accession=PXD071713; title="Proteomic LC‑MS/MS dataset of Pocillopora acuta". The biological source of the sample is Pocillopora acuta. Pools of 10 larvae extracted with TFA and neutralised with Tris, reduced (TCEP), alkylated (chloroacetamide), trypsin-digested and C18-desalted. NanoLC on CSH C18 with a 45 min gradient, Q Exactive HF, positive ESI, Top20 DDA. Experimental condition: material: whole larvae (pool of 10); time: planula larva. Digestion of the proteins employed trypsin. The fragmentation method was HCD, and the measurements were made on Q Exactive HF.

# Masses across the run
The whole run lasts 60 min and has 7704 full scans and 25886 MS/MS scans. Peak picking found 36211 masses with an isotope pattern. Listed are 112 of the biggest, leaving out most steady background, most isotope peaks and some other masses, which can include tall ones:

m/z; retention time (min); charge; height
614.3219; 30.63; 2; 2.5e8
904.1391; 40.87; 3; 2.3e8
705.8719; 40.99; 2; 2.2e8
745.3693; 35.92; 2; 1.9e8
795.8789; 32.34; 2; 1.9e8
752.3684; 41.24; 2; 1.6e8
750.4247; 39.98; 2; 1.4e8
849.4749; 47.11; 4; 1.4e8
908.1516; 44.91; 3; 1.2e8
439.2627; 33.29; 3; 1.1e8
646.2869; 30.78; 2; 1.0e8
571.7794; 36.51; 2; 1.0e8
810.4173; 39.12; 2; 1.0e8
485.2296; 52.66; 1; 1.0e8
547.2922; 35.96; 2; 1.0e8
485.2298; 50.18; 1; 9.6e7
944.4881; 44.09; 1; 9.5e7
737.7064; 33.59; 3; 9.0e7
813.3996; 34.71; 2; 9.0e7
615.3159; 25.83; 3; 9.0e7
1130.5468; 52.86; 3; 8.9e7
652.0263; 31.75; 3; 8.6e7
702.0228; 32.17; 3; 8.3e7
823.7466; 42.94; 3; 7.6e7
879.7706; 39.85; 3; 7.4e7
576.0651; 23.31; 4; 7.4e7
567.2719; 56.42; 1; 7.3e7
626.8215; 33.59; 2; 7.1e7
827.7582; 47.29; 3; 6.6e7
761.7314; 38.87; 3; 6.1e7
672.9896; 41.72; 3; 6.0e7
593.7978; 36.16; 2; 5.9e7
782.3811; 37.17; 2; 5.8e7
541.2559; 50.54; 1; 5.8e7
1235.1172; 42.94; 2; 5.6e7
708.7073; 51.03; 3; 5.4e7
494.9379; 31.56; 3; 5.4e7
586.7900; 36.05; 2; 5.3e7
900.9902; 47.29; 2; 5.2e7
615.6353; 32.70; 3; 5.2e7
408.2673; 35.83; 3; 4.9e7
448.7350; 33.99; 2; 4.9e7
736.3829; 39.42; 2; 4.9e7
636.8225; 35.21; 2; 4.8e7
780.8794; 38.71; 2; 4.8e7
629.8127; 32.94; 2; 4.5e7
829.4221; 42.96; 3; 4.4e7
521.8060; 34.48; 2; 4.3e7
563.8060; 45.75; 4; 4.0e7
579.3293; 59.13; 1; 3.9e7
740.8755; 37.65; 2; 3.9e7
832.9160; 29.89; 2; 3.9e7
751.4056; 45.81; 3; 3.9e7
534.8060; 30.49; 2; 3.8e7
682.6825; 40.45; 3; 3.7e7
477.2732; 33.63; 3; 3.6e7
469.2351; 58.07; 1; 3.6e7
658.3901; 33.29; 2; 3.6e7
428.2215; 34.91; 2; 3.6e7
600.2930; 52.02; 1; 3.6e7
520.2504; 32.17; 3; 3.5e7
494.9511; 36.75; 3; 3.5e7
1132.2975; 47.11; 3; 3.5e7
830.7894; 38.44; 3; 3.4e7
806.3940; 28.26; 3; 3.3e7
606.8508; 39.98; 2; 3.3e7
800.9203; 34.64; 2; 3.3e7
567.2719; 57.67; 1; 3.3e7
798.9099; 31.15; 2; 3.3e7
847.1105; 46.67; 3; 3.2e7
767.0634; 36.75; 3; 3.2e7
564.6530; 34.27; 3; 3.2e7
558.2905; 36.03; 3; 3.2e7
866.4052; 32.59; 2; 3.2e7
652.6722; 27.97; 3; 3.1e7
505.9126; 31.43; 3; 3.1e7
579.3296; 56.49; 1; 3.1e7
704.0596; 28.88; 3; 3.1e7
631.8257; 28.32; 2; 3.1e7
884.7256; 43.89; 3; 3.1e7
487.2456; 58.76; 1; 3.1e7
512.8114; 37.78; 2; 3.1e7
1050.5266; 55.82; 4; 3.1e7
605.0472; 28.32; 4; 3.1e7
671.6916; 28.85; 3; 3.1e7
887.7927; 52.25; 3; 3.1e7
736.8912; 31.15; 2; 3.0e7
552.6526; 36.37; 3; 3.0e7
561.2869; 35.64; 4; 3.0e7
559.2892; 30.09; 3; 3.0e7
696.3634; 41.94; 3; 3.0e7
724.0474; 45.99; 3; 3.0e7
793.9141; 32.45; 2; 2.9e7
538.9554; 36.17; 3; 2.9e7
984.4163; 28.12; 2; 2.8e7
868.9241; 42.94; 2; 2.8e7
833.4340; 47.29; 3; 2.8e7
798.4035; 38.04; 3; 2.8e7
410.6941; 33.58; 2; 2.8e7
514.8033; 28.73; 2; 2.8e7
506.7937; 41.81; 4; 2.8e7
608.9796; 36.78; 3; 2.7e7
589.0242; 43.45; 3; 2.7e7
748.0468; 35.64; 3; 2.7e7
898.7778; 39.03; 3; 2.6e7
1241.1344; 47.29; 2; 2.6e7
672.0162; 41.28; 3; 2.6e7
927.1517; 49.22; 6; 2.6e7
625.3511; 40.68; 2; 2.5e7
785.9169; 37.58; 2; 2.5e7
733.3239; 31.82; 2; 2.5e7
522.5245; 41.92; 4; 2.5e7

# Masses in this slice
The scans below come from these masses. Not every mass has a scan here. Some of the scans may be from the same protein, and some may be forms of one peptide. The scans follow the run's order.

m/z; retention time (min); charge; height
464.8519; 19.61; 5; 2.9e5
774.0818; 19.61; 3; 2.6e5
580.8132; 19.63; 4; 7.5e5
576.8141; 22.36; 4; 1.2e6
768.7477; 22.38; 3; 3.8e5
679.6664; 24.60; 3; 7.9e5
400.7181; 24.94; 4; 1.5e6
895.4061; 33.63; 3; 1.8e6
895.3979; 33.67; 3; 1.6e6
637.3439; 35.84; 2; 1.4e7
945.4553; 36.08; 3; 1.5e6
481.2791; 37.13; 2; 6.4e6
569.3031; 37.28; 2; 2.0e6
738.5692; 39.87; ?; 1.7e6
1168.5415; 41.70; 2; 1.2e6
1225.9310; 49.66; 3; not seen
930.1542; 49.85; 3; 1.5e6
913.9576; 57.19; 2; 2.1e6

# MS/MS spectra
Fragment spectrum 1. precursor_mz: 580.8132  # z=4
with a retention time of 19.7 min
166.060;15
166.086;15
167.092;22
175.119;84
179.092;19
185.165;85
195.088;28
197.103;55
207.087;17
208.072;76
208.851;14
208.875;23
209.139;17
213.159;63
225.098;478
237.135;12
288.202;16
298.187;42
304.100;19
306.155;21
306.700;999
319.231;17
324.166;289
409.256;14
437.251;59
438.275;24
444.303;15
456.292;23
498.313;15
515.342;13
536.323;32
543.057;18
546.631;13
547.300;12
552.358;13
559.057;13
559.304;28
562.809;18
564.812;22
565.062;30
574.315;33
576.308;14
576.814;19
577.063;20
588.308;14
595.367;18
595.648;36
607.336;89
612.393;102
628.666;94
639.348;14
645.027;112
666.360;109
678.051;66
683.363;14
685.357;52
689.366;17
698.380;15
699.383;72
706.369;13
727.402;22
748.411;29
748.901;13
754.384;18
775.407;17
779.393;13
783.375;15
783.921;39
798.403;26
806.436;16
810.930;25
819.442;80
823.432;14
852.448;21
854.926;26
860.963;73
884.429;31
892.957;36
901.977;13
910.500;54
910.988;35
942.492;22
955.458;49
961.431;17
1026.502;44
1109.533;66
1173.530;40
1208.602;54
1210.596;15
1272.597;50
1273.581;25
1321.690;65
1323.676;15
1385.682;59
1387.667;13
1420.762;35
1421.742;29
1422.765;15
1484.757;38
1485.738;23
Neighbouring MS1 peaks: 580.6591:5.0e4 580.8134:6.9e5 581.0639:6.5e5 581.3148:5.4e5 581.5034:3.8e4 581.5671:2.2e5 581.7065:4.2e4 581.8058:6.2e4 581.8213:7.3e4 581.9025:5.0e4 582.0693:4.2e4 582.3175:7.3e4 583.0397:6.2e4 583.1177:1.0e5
Suggested sequence: SHVIVM[Oxidation]AATNRPNSVDPALRR
Posterior probability: 99%
From: vesicle-fusing ATPase (pdam_00022400, A0A3M6UGG9, Pocillopora damicornis)
Explained peaks: 306.700 -> y5++; 225.098 -> b2; 324.166 -> b3; 666.360 -> y18+++; 612.393 -> y5; 628.666 -> y17+++; 185.165 -> int VI-CO; 175.119 -> y1; 819.442 -> y15++; 860.963 -> y16-CH4SO++; 699.383 -> y19+++; 213.159 -> int VI; 437.251 -> b4; 197.103 -> a2; 910.500 -> y17-CH4SO++; 298.187 -> y5-NH3++; 783.921 -> y14++; 595.648 -> y16+++; 892.957 -> y16++; 536.323 -> b5; 565.062 -> precursor-CH4SO++++ 13C; 748.411 -> y13++; 559.304 -> y20++++ 13C; 854.926 -> b16++; 810.930 -> y15-NH3++; 564.812 -> precursor-CH4SO++++; 942.492 -> y17++; 306.155 -> b3-H2O; 754.384 -> b7; 562.809 -> y10++; 595.367 -> y5-NH3; 209.139 -> int HV-CO; 207.087 -> b2-H2O; 775.407 -> y14-NH3++; 689.366 -> y12-NH3++; 444.303 -> y3; 498.313 -> y4-NH3; 683.363 -> b6; 409.256 -> a4; 576.308 -> precursor-H2O++++; 546.631 -> y15+++; 515.342 -> y4; 559.057 -> y20++++; 237.135 -> int HV

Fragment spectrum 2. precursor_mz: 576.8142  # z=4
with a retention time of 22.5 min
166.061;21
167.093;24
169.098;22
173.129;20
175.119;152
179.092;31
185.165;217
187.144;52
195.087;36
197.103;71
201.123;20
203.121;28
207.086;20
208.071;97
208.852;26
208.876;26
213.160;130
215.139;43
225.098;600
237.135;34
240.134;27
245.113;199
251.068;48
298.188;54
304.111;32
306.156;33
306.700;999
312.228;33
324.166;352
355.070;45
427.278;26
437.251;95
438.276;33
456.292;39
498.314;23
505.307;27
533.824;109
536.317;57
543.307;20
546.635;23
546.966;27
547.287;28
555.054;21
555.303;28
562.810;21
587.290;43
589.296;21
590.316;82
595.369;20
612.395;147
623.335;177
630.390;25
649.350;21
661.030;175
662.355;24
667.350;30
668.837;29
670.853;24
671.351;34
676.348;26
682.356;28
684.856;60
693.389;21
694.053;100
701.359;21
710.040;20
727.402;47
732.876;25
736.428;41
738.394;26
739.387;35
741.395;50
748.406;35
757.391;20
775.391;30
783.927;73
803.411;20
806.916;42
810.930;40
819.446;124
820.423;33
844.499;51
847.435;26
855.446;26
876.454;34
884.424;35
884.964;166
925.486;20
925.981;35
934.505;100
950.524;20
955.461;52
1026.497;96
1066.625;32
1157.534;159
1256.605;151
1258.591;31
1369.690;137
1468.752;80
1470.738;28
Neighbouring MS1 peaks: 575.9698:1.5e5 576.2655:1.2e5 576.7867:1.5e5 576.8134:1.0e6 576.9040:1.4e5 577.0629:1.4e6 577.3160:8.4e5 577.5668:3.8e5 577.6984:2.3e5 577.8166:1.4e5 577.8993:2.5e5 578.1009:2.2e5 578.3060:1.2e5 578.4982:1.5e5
Against scan 1, this peptide measures about 16.00 Da lighter. The peaks in common include that scan's y1, y5, y5++, y10++, y13++, y14++, y15++ and y15+++. Moved by the same mass, divided by the ion's charge: that scan's b7 to 738.394, y16++ to 884.964, y16+++ to 590.316, y17++ to 934.505, y17+++ to 623.335.
Suggested sequence: SHVIVMAATNRPNSVDPALRR
Posterior probability: 99%
From: vesicle-fusing ATPase (pdam_00022400, A0A3M6UGG9, Pocillopora damicornis)
Explained peaks: 306.700 -> y5++; 225.098 -> b2; 324.166 -> b3; 185.165 -> int VI-CO; 623.335 -> y17+++; 661.030 -> y18+++; 884.964 -> y16++; 175.119 -> y1; 612.395 -> y5; 213.160 -> int VI; 819.446 -> y15++; 934.505 -> y17++; 694.053 -> y19+++; 437.251 -> b4; 590.316 -> y16+++; 783.927 -> y14++; 197.103 -> a2; 536.317 -> b5; 298.188 -> y5-NH3++; 810.930 -> y15-NH3++; 748.406 -> y13++; 925.981 -> y17-NH3++; 876.454 -> y16-NH3++; 237.135 -> int HV; 312.228 -> int VIV; 306.156 -> b3-H2O; 555.303 -> y20++++ 13C; 546.966 -> y15+++ 13C; 427.278 -> y3-NH3; 738.394 -> b7; 546.635 -> y15+++; 498.314 -> y4-NH3; 169.098 -> int PA; 555.054 -> y20++++; 649.350 -> b6-H2O; 562.810 -> y10++; 925.486 -> y17-H2O++; 595.369 -> y5-NH3; 207.086 -> b2-H2O

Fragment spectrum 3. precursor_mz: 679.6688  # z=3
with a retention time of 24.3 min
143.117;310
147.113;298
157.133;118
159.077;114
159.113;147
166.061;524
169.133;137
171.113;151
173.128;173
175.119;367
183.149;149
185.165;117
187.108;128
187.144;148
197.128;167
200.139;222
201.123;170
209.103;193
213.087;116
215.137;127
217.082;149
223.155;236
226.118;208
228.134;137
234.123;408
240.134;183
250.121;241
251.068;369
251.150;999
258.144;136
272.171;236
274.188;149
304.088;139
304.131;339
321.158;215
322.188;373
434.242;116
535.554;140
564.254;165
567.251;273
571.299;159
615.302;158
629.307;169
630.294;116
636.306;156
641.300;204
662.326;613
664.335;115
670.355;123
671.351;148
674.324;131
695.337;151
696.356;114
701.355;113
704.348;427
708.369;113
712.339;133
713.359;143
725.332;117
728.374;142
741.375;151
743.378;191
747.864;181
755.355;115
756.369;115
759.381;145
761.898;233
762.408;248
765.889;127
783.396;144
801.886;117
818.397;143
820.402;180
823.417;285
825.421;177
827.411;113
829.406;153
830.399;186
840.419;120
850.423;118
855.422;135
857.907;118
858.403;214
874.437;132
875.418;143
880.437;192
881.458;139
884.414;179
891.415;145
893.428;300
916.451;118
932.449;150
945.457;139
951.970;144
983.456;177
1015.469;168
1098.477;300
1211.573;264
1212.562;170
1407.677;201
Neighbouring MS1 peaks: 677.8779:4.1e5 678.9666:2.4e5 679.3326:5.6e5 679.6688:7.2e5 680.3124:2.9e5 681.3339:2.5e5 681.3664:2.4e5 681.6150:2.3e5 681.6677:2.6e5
Suggested sequence: none found

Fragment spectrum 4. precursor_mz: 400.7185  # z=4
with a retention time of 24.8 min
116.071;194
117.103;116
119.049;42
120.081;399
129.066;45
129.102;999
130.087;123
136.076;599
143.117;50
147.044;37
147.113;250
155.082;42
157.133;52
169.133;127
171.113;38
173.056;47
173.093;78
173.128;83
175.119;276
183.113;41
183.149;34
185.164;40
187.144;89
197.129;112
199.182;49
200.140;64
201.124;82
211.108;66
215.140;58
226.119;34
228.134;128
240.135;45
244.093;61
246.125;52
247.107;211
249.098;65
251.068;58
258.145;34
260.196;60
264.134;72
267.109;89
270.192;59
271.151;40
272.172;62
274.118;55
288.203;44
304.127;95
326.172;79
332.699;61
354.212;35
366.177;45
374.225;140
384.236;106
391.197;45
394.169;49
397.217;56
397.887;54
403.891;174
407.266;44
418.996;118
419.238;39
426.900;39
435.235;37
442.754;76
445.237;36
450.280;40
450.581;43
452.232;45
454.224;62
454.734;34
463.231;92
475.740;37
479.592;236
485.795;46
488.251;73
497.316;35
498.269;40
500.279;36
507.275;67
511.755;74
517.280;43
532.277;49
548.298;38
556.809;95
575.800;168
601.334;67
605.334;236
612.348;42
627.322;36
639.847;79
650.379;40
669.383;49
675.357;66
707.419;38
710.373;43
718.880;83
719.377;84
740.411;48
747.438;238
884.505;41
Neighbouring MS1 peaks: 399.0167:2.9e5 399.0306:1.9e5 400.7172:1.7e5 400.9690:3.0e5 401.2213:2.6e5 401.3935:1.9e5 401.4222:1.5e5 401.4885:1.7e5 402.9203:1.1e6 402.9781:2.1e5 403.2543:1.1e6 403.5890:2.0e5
Suggested sequence: VQYPVEHPDKFLK
Posterior probability: 99%
From: vesicle-fusing ATPase (pdam_00022400, A0A3M6UGG9, Pocillopora damicornis)
Explained peaks: 129.102 -> y1-H2O; 136.076 -> imm(Y); 120.081 -> imm(F); 147.113 -> y1; 747.438 -> y6; 605.334 -> y10++; 403.891 -> y10+++; 374.225 -> y6++; 228.134 -> b2; 130.087 -> y1-NH3; 556.809 -> y9++; 463.231 -> int PVEH; 326.172 -> int PVE; 442.754 -> y7++; 488.251 -> b4; 507.275 -> y8++; 601.334 -> int PDKFL; 211.108 -> b2-NH3; 200.140 -> a2; 260.196 -> y2; 391.197 -> b3; 366.177 -> int VEH; 407.266 -> y3; 884.505 -> y7; 498.269 -> y8-H2O++; 548.298 -> y9-NH3++; 475.740 -> b8++

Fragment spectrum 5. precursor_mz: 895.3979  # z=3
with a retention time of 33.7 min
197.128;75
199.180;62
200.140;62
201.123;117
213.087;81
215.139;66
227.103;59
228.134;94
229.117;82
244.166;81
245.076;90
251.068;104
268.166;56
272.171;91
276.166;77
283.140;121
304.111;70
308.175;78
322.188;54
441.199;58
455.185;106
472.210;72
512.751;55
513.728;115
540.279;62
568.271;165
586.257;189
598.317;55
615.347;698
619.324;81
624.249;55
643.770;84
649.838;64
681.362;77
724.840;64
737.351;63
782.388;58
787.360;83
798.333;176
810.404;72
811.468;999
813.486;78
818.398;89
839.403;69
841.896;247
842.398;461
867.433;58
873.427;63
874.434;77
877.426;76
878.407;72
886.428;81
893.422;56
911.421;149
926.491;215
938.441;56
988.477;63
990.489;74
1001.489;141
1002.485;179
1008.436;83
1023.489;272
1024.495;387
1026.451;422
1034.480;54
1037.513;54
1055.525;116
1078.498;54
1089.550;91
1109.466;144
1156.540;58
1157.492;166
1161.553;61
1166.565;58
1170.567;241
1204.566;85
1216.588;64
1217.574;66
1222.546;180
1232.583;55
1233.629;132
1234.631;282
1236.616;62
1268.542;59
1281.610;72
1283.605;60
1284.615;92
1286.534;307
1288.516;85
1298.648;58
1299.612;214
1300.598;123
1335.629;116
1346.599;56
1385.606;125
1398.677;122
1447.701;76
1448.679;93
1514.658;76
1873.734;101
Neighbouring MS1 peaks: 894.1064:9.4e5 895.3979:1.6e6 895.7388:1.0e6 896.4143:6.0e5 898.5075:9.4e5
Suggested sequence: ERADNPDLDMEVEDEDPVPEITR
Posterior probability: 90%
From: vesicle-fusing ATPase (pdam_00022400, A0A3M6UGG9, Pocillopora damicornis)
Explained peaks: 811.468 -> y7; 615.347 -> y5; 1026.451 -> b9; 1286.534 -> b11; 1170.567 -> y10; 926.491 -> y8; 1299.612 -> y11; 586.257 -> b5; 798.333 -> b7; 1157.492 -> b10; 911.421 -> b8; 1385.606 -> b12; 1398.677 -> y12; 201.123 -> int DL-CO; 1055.525 -> y9; 513.728 -> b9++; 455.185 -> b4-NH3; 1873.734 -> b16; 245.076 -> int ED; 643.770 -> b11++; 1008.436 -> b9-H2O; 229.117 -> int DL; 213.087 -> int PD; 308.175 -> y5++; 276.166 -> y2; 1514.658 -> b13; 197.128 -> int PV; 472.210 -> b4; 1281.610 -> y11-H2O; 215.139 -> int IT; 227.103 -> int PE; 441.199 -> int PDLD; 893.422 -> b8-H2O; 598.317 -> y5-NH3; 1037.513 -> y9-H2O

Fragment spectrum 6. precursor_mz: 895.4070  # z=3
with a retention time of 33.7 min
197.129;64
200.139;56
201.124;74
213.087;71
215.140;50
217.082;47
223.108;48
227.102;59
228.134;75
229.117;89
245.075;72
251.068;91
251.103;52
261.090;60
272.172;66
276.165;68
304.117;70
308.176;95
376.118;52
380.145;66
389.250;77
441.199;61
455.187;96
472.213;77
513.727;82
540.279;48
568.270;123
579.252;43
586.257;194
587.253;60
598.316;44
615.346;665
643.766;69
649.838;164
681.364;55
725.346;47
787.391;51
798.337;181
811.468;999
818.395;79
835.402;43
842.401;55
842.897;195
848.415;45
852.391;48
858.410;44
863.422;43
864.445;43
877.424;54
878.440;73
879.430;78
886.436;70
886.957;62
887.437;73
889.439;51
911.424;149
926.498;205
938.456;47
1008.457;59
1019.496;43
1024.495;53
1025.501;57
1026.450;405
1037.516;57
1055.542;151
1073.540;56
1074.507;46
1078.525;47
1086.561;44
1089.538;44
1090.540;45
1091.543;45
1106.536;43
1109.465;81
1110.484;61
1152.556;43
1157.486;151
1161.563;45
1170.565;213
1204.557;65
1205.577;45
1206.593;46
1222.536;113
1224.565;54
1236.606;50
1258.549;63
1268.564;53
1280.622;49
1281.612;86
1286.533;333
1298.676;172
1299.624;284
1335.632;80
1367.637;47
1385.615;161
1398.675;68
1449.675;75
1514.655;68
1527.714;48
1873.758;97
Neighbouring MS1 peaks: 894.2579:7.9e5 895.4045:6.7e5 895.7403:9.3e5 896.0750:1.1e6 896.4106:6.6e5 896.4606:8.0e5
Same precursor as scan 5 and at about the same time. Shared peaks include scan 5's y5, y5++, y7, y8, y9, y10, y11 and y12.
Suggested sequence: ERADNPDLDMEVEDEDPVPEITR
Posterior probability: 98%
From: vesicle-fusing ATPase (pdam_00022400, A0A3M6UGG9, Pocillopora damicornis)
Explained peaks: 811.468 -> y7; 615.346 -> y5; 1026.450 -> b9; 1286.533 -> b11; 1299.624 -> y11; 1170.565 -> y10; 926.498 -> y8; 586.257 -> b5; 798.337 -> b7; 1385.615 -> b12; 1055.542 -> y9; 1157.486 -> b10; 911.424 -> b8; 1873.758 -> b16; 455.187 -> b4-NH3; 308.176 -> y5++; 229.117 -> int DL; 1281.612 -> y11-H2O; 513.727 -> b9++; 389.250 -> y3; 472.213 -> b4; 201.124 -> int DL-CO; 245.075 -> int ED; 213.087 -> int PD; 643.766 -> b11++; 276.165 -> y2; 1398.675 -> y12; 1514.655 -> b13; 197.129 -> int PV; 441.199 -> int PDLD; 261.090 -> int ME; 1008.457 -> b9-H2O; 227.102 -> int PE; 1037.516 -> y9-H2O; 376.118 -> int DME; 215.140 -> int IT; 1527.714 -> y13; 852.391 -> y22+++; 217.082 -> int ED-CO; 598.316 -> y5-NH3; 579.252 -> b10++; 1152.556 -> y10-H2O

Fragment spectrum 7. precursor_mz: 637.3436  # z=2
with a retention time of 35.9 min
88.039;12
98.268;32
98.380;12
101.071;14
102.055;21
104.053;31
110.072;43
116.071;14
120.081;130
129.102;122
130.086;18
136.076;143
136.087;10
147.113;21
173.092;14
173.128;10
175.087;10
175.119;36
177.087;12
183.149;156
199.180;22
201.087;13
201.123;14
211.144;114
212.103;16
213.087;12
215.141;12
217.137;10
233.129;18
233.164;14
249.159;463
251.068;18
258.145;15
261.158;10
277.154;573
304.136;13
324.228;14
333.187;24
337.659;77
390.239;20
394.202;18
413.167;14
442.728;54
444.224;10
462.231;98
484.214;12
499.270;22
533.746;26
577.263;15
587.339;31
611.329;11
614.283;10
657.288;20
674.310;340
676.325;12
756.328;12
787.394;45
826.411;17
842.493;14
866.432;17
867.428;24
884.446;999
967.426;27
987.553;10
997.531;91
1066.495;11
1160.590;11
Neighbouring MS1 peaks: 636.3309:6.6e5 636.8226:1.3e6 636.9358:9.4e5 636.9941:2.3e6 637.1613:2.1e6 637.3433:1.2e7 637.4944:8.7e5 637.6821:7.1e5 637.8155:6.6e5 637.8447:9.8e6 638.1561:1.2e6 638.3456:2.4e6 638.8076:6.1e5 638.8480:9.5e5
Suggested sequence: IYIPLPDEASR
Posterior probability: 99%
From: vesicle-fusing ATPase (pdam_00022400, A0A3M6UGG9, Pocillopora damicornis)
Explained peaks: 884.446 -> y8; 277.154 -> b2; 249.159 -> a2; 674.310 -> y6; 183.149 -> int IP-CO; 136.076 -> imm(Y); 211.144 -> int IP; 462.231 -> y4; 997.531 -> y9; 337.659 -> y6++; 442.728 -> y8++; 787.394 -> y7; 175.119 -> y1; 867.428 -> y8-NH3; 333.187 -> y3; 499.270 -> y9++; 102.055 -> imm(E); 657.288 -> y6-NH3; 390.239 -> b3; 394.202 -> y7++; 866.432 -> y8-H2O; 577.263 -> y5; 324.228 -> int IPL; 413.167 -> int PDEA; 173.092 -> int EA-CO; 201.087 -> int EA; 213.087 -> int PD; 88.039 -> imm(D); 1160.590 -> y10; 444.224 -> y4-H2O

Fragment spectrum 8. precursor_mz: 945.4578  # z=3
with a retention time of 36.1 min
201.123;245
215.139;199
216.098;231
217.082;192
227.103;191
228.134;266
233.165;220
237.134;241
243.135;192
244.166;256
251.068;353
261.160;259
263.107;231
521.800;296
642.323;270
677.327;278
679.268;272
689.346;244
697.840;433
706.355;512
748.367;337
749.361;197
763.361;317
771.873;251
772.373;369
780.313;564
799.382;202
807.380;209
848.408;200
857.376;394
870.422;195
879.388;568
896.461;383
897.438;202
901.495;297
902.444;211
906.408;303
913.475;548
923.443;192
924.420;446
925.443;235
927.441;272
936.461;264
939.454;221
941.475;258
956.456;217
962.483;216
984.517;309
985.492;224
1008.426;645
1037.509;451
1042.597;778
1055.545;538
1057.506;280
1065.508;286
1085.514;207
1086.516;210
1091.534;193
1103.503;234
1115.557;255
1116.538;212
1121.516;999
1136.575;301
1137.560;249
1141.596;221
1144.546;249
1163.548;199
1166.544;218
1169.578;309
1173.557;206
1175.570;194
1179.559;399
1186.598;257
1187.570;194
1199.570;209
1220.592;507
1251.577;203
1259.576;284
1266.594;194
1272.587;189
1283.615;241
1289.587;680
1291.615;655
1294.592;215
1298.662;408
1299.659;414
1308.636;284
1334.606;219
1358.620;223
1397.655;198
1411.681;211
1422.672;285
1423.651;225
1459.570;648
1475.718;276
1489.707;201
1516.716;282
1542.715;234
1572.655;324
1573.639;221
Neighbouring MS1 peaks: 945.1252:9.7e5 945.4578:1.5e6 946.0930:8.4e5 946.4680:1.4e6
Suggested sequence: AHGGSAQESVLVDGYALNCTIASQAM[+15.9949]PK
Posterior probability: 90%
From: T-complex protein 1 subunit alpha (pdam_00013600, A0A3M6U269, Pocillopora damicornis)
Explained peaks: 1291.615 -> b14-NH3; 1037.509 -> b11; 924.420 -> b10; 1179.559 -> y11; 772.373 -> b16++ 13C; 748.367 -> y7; 763.361 -> b16-NH3++; 906.408 -> b10-H2O; 1136.575 -> b12; 1065.508 -> y10; 1308.636 -> b14; 677.327 -> y6; 244.166 -> y2; 1115.557 -> y11-CH4SO; 771.873 -> b16++; 1542.715 -> b16; 939.454 -> precursor-H2O+++; 962.483 -> y9; 1251.577 -> b13

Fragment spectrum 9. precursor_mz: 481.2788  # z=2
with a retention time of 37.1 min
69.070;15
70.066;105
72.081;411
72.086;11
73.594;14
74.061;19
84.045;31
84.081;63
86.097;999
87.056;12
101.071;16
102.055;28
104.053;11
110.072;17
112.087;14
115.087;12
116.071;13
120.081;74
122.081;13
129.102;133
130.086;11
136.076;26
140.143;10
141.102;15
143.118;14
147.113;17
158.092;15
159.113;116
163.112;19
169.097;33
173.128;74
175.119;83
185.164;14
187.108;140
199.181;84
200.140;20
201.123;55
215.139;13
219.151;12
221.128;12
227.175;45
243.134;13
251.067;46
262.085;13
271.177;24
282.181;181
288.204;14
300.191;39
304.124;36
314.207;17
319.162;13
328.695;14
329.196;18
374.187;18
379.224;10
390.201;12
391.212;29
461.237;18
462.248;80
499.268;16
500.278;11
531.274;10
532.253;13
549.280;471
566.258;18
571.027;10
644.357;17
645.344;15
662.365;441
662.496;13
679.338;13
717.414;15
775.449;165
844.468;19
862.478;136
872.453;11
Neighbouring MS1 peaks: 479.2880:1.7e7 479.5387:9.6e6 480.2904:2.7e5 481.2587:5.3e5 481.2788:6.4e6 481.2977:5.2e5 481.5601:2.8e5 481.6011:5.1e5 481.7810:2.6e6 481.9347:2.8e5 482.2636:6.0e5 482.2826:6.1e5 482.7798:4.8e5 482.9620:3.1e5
Suggested sequence: VSILSACLR
Posterior probability: 90%
From: vesicle-fusing ATPase (pdam_00022400, A0A3M6UGG9, Pocillopora damicornis)
Explained peaks: 86.097 -> imm(L/I); 549.280 -> y5; 662.365 -> y6; 72.081 -> imm(V); 282.181 -> b3-H2O; 775.449 -> y7; 187.108 -> b2; 862.478 -> y8; 159.113 -> a2; 199.181 -> int IL-CO; 175.119 -> y1; 462.248 -> y4; 173.128 -> int SI-CO; 201.123 -> int SI; 227.175 -> int IL; 300.191 -> b3; 169.097 -> b2-H2O; 391.212 -> y3; 271.177 -> y2-NH3; 844.468 -> y8-H2O; 374.187 -> y3-NH3; 644.357 -> y6-H2O; 314.207 -> int SIL; 158.092 -> y1-NH3; 645.344 -> y6-NH3; 112.087 -> imm(R-NH3); 288.204 -> y2; 532.253 -> y5-NH3; 262.085 -> int SAC; 531.274 -> y5-H2O; 379.224 -> y7-H2O++

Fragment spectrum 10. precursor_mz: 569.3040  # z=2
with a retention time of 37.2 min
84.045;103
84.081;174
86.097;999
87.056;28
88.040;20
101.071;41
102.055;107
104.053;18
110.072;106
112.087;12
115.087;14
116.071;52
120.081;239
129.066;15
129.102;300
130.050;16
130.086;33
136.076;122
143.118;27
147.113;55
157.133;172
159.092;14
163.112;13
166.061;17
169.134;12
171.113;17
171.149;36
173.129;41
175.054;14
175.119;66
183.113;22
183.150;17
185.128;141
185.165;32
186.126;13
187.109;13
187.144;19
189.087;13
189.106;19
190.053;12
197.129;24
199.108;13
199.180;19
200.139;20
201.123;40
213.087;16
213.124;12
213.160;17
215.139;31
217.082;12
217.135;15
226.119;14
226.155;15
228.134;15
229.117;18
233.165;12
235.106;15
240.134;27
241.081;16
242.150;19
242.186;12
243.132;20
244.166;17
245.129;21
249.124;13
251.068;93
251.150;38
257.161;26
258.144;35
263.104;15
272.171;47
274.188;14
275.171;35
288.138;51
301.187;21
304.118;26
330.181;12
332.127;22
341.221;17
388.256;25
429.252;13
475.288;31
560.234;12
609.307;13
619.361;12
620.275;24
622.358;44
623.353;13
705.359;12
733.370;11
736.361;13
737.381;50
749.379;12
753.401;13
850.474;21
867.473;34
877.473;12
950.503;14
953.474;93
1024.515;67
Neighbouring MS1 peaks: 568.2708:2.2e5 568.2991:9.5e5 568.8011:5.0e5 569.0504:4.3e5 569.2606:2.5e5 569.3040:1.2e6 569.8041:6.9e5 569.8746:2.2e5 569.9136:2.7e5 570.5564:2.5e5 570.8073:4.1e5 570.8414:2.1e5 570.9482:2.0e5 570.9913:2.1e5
Suggested sequence: IACLDFSLQK
Posterior probability: 90%
From: T-complex protein 1 subunit alpha (pdam_00013600, A0A3M6U269, Pocillopora damicornis)
Explained peaks: 86.097 -> imm(L/I); 129.102 -> y1-H2O; 120.081 -> imm(F); 84.081 -> imm(K-NH3); 157.133 -> a2; 185.128 -> b2; 84.045 -> imm(Q-NH3); 953.474 -> y8; 1024.515 -> y9; 147.113 -> y1; 288.138 -> b3; 737.381 -> y6; 622.358 -> y5; 101.071 -> imm(Q); 173.129 -> int SL-CO; 201.123 -> int SL; 258.144 -> y2-NH3; 275.171 -> y2; 130.086 -> y1-NH3; 475.288 -> y4; 257.161 -> y2-H2O; 388.256 -> y3; 183.113 -> int SL-H2O; 332.127 -> int CLD; 850.474 -> y7; 88.040 -> imm(D); 242.150 -> int LQ; 229.117 -> int LD; 263.104 -> int DF; 235.106 -> int FS; 175.054 -> int AC

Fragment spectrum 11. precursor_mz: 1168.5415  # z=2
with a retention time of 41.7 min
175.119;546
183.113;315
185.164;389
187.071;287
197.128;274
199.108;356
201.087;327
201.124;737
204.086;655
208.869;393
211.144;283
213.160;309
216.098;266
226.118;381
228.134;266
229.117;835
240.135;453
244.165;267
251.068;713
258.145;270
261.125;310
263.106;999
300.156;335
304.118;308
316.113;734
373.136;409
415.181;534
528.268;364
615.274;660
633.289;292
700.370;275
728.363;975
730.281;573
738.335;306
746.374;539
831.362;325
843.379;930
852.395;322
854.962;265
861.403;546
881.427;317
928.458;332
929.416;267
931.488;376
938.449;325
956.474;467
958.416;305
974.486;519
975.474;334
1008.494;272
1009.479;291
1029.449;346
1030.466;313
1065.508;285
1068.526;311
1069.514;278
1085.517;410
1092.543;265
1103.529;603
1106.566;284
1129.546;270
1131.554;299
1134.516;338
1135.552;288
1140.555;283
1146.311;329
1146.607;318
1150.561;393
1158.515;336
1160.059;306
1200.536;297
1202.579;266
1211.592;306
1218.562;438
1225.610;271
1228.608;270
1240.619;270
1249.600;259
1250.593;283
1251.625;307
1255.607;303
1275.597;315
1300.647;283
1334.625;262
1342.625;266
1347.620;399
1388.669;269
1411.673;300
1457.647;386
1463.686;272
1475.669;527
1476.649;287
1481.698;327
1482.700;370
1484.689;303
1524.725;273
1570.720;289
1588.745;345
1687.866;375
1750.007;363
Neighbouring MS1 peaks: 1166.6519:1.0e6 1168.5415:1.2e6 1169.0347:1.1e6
Suggested sequence: EKM[Oxidation]DLIDLEDEQIDAEVLDS
Posterior probability: 99%
From: vesicle-fusing ATPase (pdam_00022400, A0A3M6UGG9, Pocillopora damicornis)
Explained peaks: 728.363 -> b6-H2O; 843.379 -> b7-H2O; 316.113 -> int DAE; 615.274 -> b5-H2O; 1103.529 -> b9; 861.403 -> b7; 746.374 -> b6; 415.181 -> int DAEV; 1475.669 -> b12; 974.486 -> b8; 956.474 -> b8-H2O; 240.135 -> b2-H2O; 1218.562 -> b10; 1085.517 -> b9-H2O; 373.136 -> int DEQ; 1347.620 -> b11; 1457.647 -> b12-H2O; 1588.745 -> b13; 300.156 -> int IDA; 852.395 -> b14++; 738.335 -> b12++; 1200.536 -> b10-H2O; 633.289 -> b5; 1570.720 -> b13-H2O; 258.145 -> b2

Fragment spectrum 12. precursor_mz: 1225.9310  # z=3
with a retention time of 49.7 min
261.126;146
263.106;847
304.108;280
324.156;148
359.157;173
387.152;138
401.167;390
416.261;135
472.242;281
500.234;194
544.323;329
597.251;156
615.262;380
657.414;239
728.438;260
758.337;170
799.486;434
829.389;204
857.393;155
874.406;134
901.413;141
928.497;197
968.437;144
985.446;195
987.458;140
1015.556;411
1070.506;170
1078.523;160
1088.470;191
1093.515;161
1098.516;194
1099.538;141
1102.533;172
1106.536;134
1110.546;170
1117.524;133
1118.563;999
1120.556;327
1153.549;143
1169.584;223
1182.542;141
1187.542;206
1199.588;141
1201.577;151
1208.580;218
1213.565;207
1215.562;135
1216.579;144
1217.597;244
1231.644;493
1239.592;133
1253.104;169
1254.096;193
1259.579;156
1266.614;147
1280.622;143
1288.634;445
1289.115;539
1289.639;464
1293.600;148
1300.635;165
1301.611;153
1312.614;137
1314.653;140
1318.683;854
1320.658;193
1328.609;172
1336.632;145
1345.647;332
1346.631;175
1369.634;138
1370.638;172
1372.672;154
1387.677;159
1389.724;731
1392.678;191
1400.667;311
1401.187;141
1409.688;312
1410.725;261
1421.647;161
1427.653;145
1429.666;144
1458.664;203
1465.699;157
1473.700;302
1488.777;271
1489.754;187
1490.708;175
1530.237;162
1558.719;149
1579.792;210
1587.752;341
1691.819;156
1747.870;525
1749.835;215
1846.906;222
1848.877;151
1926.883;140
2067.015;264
Suggested sequence: LGDDVDLEQIAAETHGYVGSDVASLCSEAALQQIR as its M+2 isotope
Posterior probability: 90%
From: vesicle-fusing ATPase (pdam_00022400, A0A3M6UGG9, Pocillopora damicornis)
Explained peaks: 1118.563 -> y10; 1318.683 -> y12; 1389.724 -> y13; 1747.870 -> y17; 1231.644 -> y11; 1288.634 -> y25++; 799.486 -> y7; 1015.556 -> y9; 401.167 -> b4; 615.262 -> b6; 1587.752 -> y30++; 544.323 -> y4; 1400.667 -> y27-NH3++; 1473.700 -> y28++; 472.242 -> a5; 1488.777 -> y14; 2067.015 -> y20; 728.438 -> y6; 1217.597 -> y23++; 657.414 -> y5; 1169.584 -> b11; 1846.906 -> y18; 1208.580 -> y23-H2O++; 1213.565 -> b24-NH3++; 829.389 -> a8; 985.446 -> b9; 500.234 -> b5; 1098.516 -> b10; 359.157 -> int VGSD; 1102.533 -> y21++; 1370.638 -> b13 13C; 1253.104 -> y24++; 1530.237 -> y29++; 1093.515 -> b21++; 597.251 -> b6-H2O; 857.393 -> b8; 1372.672 -> y13-NH3; 1336.632 -> y26-NH3++; 968.437 -> b9-NH3; 1926.883 -> b18; 1369.634 -> b13; 387.152 -> int GDDV; 416.261 -> y3

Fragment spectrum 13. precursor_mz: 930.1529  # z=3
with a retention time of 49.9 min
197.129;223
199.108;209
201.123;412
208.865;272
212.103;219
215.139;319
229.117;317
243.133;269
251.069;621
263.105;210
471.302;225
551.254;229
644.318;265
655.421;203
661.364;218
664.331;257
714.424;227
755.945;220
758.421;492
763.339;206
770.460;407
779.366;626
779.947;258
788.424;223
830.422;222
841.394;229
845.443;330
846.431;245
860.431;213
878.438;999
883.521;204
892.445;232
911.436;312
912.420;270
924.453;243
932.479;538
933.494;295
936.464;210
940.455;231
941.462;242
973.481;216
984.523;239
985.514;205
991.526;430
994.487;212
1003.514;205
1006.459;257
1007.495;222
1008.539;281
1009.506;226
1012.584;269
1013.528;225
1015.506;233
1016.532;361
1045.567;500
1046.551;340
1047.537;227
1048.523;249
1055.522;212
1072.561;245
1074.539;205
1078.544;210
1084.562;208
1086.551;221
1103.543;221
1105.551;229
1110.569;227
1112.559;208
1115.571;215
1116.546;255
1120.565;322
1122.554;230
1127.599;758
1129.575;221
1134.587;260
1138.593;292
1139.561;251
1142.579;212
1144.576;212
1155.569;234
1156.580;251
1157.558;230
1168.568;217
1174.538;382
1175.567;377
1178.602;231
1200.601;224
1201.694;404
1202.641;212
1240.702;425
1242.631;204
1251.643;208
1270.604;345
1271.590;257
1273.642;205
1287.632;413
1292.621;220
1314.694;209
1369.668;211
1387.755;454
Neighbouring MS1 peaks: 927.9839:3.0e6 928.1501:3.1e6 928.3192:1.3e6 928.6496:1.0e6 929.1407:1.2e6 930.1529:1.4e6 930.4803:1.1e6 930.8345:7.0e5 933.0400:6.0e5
Suggested sequence: AFEEAEKNSPAIIFIDEIDAIAPKR as its M+1 isotope
Posterior probability: 90%
From: vesicle-fusing ATPase (pdam_00022400, A0A3M6UGG9, Pocillopora damicornis)
Explained peaks: 1127.599 -> y10; 1387.755 -> y12; 1240.702 -> y11; 1287.632 -> b12; 770.460 -> y7; 1174.538 -> b11; 1270.604 -> b12-NH3; 1012.584 -> y9; 644.318 -> b12++; 1006.459 -> b9; 1110.569 -> y10-NH3; 1009.506 -> b18++; 471.302 -> y4; 883.521 -> y8; 655.421 -> y6

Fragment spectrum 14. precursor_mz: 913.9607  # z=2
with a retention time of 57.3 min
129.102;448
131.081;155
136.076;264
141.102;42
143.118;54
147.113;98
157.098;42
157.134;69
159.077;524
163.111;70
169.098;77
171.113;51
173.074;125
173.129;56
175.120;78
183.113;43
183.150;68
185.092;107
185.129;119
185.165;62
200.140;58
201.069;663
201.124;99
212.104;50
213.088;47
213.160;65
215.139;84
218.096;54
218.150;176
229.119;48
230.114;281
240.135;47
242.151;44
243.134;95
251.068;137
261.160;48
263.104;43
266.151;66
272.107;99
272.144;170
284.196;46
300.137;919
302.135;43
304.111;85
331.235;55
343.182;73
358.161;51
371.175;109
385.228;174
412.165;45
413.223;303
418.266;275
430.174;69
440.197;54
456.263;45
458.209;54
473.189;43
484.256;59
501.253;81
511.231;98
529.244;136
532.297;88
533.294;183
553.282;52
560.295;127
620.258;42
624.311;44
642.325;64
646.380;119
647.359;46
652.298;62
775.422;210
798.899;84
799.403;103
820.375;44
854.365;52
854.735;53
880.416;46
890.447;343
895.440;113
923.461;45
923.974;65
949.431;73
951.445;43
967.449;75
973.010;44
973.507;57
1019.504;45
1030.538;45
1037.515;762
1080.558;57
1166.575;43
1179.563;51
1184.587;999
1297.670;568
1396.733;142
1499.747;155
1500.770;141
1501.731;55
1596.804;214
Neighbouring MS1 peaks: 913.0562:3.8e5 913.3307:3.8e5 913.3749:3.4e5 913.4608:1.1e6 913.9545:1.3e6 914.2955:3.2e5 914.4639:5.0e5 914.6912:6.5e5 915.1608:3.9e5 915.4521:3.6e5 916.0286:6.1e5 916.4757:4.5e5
Suggested sequence: SAAPCVLFFDELDSIAK as its M+1 isotope
Posterior probability: 90%
From: vesicle-fusing ATPase (pdam_00022400, A0A3M6UGG9, Pocillopora damicornis)
Explained peaks: 1184.587 -> y10; 300.137 -> int PCV; 1037.515 -> y9; 201.069 -> int PC; 1297.670 -> y11; 159.077 -> b2; 129.102 -> y1-H2O; 890.447 -> y8; 413.223 -> int PCVL; 230.114 -> b3; 418.266 -> y4; 1596.804 -> y14; 775.422 -> y7; 533.294 -> y5; 218.150 -> y2; 131.081 -> a2; 1499.747 -> y13; 1396.733 -> y12; 529.244 -> b6; 173.074 -> int PC-CO; 646.380 -> y6; 185.129 -> int IA; 371.175 -> int APCV; 799.403 -> y14++ 13C; 272.107 -> int APC; 201.124 -> y2-NH3; 511.231 -> b6-H2O; 147.113 -> y1; 243.134 -> int EL; 215.139 -> int EL-CO; 798.899 -> y14++; 501.253 -> a6; 169.098 -> int AP; 430.174 -> b5; 157.134 -> int IA-CO; 213.160 -> int VL; 642.325 -> b7; 185.165 -> int VL-CO; 200.140 -> y2-H2O; 331.235 -> y3; 358.161 -> int DEL; 212.104 -> b3-H2O; 261.160 -> int LF; 229.119 -> int LD; 240.135 -> int AAP; 412.165 -> b5-H2O; 1019.504 -> y9-H2O; 624.311 -> b7-H2O; 1166.575 -> y10-H2O; 263.104 -> int FD; 473.189 -> int DELD; 141.102 -> int AP-CO

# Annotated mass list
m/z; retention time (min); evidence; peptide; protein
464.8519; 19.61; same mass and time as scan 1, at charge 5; SHVIVM[Oxidation]AATNRPNSVDPALRR; vesicle-fusing ATPase (A0A3M6UGG9)
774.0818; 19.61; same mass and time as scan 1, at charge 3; SHVIVM[Oxidation]AATNRPNSVDPALRR; vesicle-fusing ATPase (A0A3M6UGG9)
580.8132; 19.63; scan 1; SHVIVM[Oxidation]AATNRPNSVDPALRR; vesicle-fusing ATPase (A0A3M6UGG9)
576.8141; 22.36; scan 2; SHVIVMAATNRPNSVDPALRR; vesicle-fusing ATPase (A0A3M6UGG9)
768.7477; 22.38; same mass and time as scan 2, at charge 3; SHVIVMAATNRPNSVDPALRR; vesicle-fusing ATPase (A0A3M6UGG9)
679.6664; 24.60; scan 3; unknown; -
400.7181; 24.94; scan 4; VQYPVEHPDKFLK; vesicle-fusing ATPase (A0A3M6UGG9)
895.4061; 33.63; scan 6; ERADNPDLDMEVEDEDPVPEITR; vesicle-fusing ATPase (A0A3M6UGG9)
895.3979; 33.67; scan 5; ERADNPDLDMEVEDEDPVPEITR; vesicle-fusing ATPase (A0A3M6UGG9)
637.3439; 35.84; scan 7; IYIPLPDEASR; vesicle-fusing ATPase (A0A3M6UGG9)
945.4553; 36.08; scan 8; AHGGSAQESVLVDGYALNCTIASQAM[+15.9949]PK; T-complex protein 1 subunit alpha (A0A3M6U269)
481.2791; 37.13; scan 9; VSILSACLR; vesicle-fusing ATPase (A0A3M6UGG9)
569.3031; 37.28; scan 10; IACLDFSLQK; T-complex protein 1 subunit alpha (A0A3M6U269)
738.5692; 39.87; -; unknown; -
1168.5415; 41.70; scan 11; EKM[Oxidation]DLIDLEDEQIDAEVLDS; vesicle-fusing ATPase (A0A3M6UGG9)
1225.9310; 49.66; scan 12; LGDDVDLEQIAAETHGYVGSDVASLCSEAALQQIR as its M+2 isotope; vesicle-fusing ATPase (A0A3M6UGG9)
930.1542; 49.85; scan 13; AFEEAEKNSPAIIFIDEIDAIAPKR as its M+1 isotope; vesicle-fusing ATPase (A0A3M6UGG9)
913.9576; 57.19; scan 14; SAAPCVLFFDELDSIAK as its M+1 isotope; vesicle-fusing ATPase (A0A3M6UGG9)

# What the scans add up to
- Scans 1, 2, 4, 5, 6, 7, 9, 11, 12, 13 and 14: 9 peptides of vesicle-fusing ATPase (pdam_00022400, A0A3M6UGG9, Pocillopora damicornis). These scans cover residues 284-308, 334-354, 385-439, 488-500, 563-579, 638-657 and 707-729 of its 808 residues.
- Scans 8 and 10: 2 peptides of T-complex protein 1 subunit alpha (pdam_00013600, A0A3M6U269, Pocillopora damicornis). These scans cover residues 206-233 and 240-249 of its 558 residues.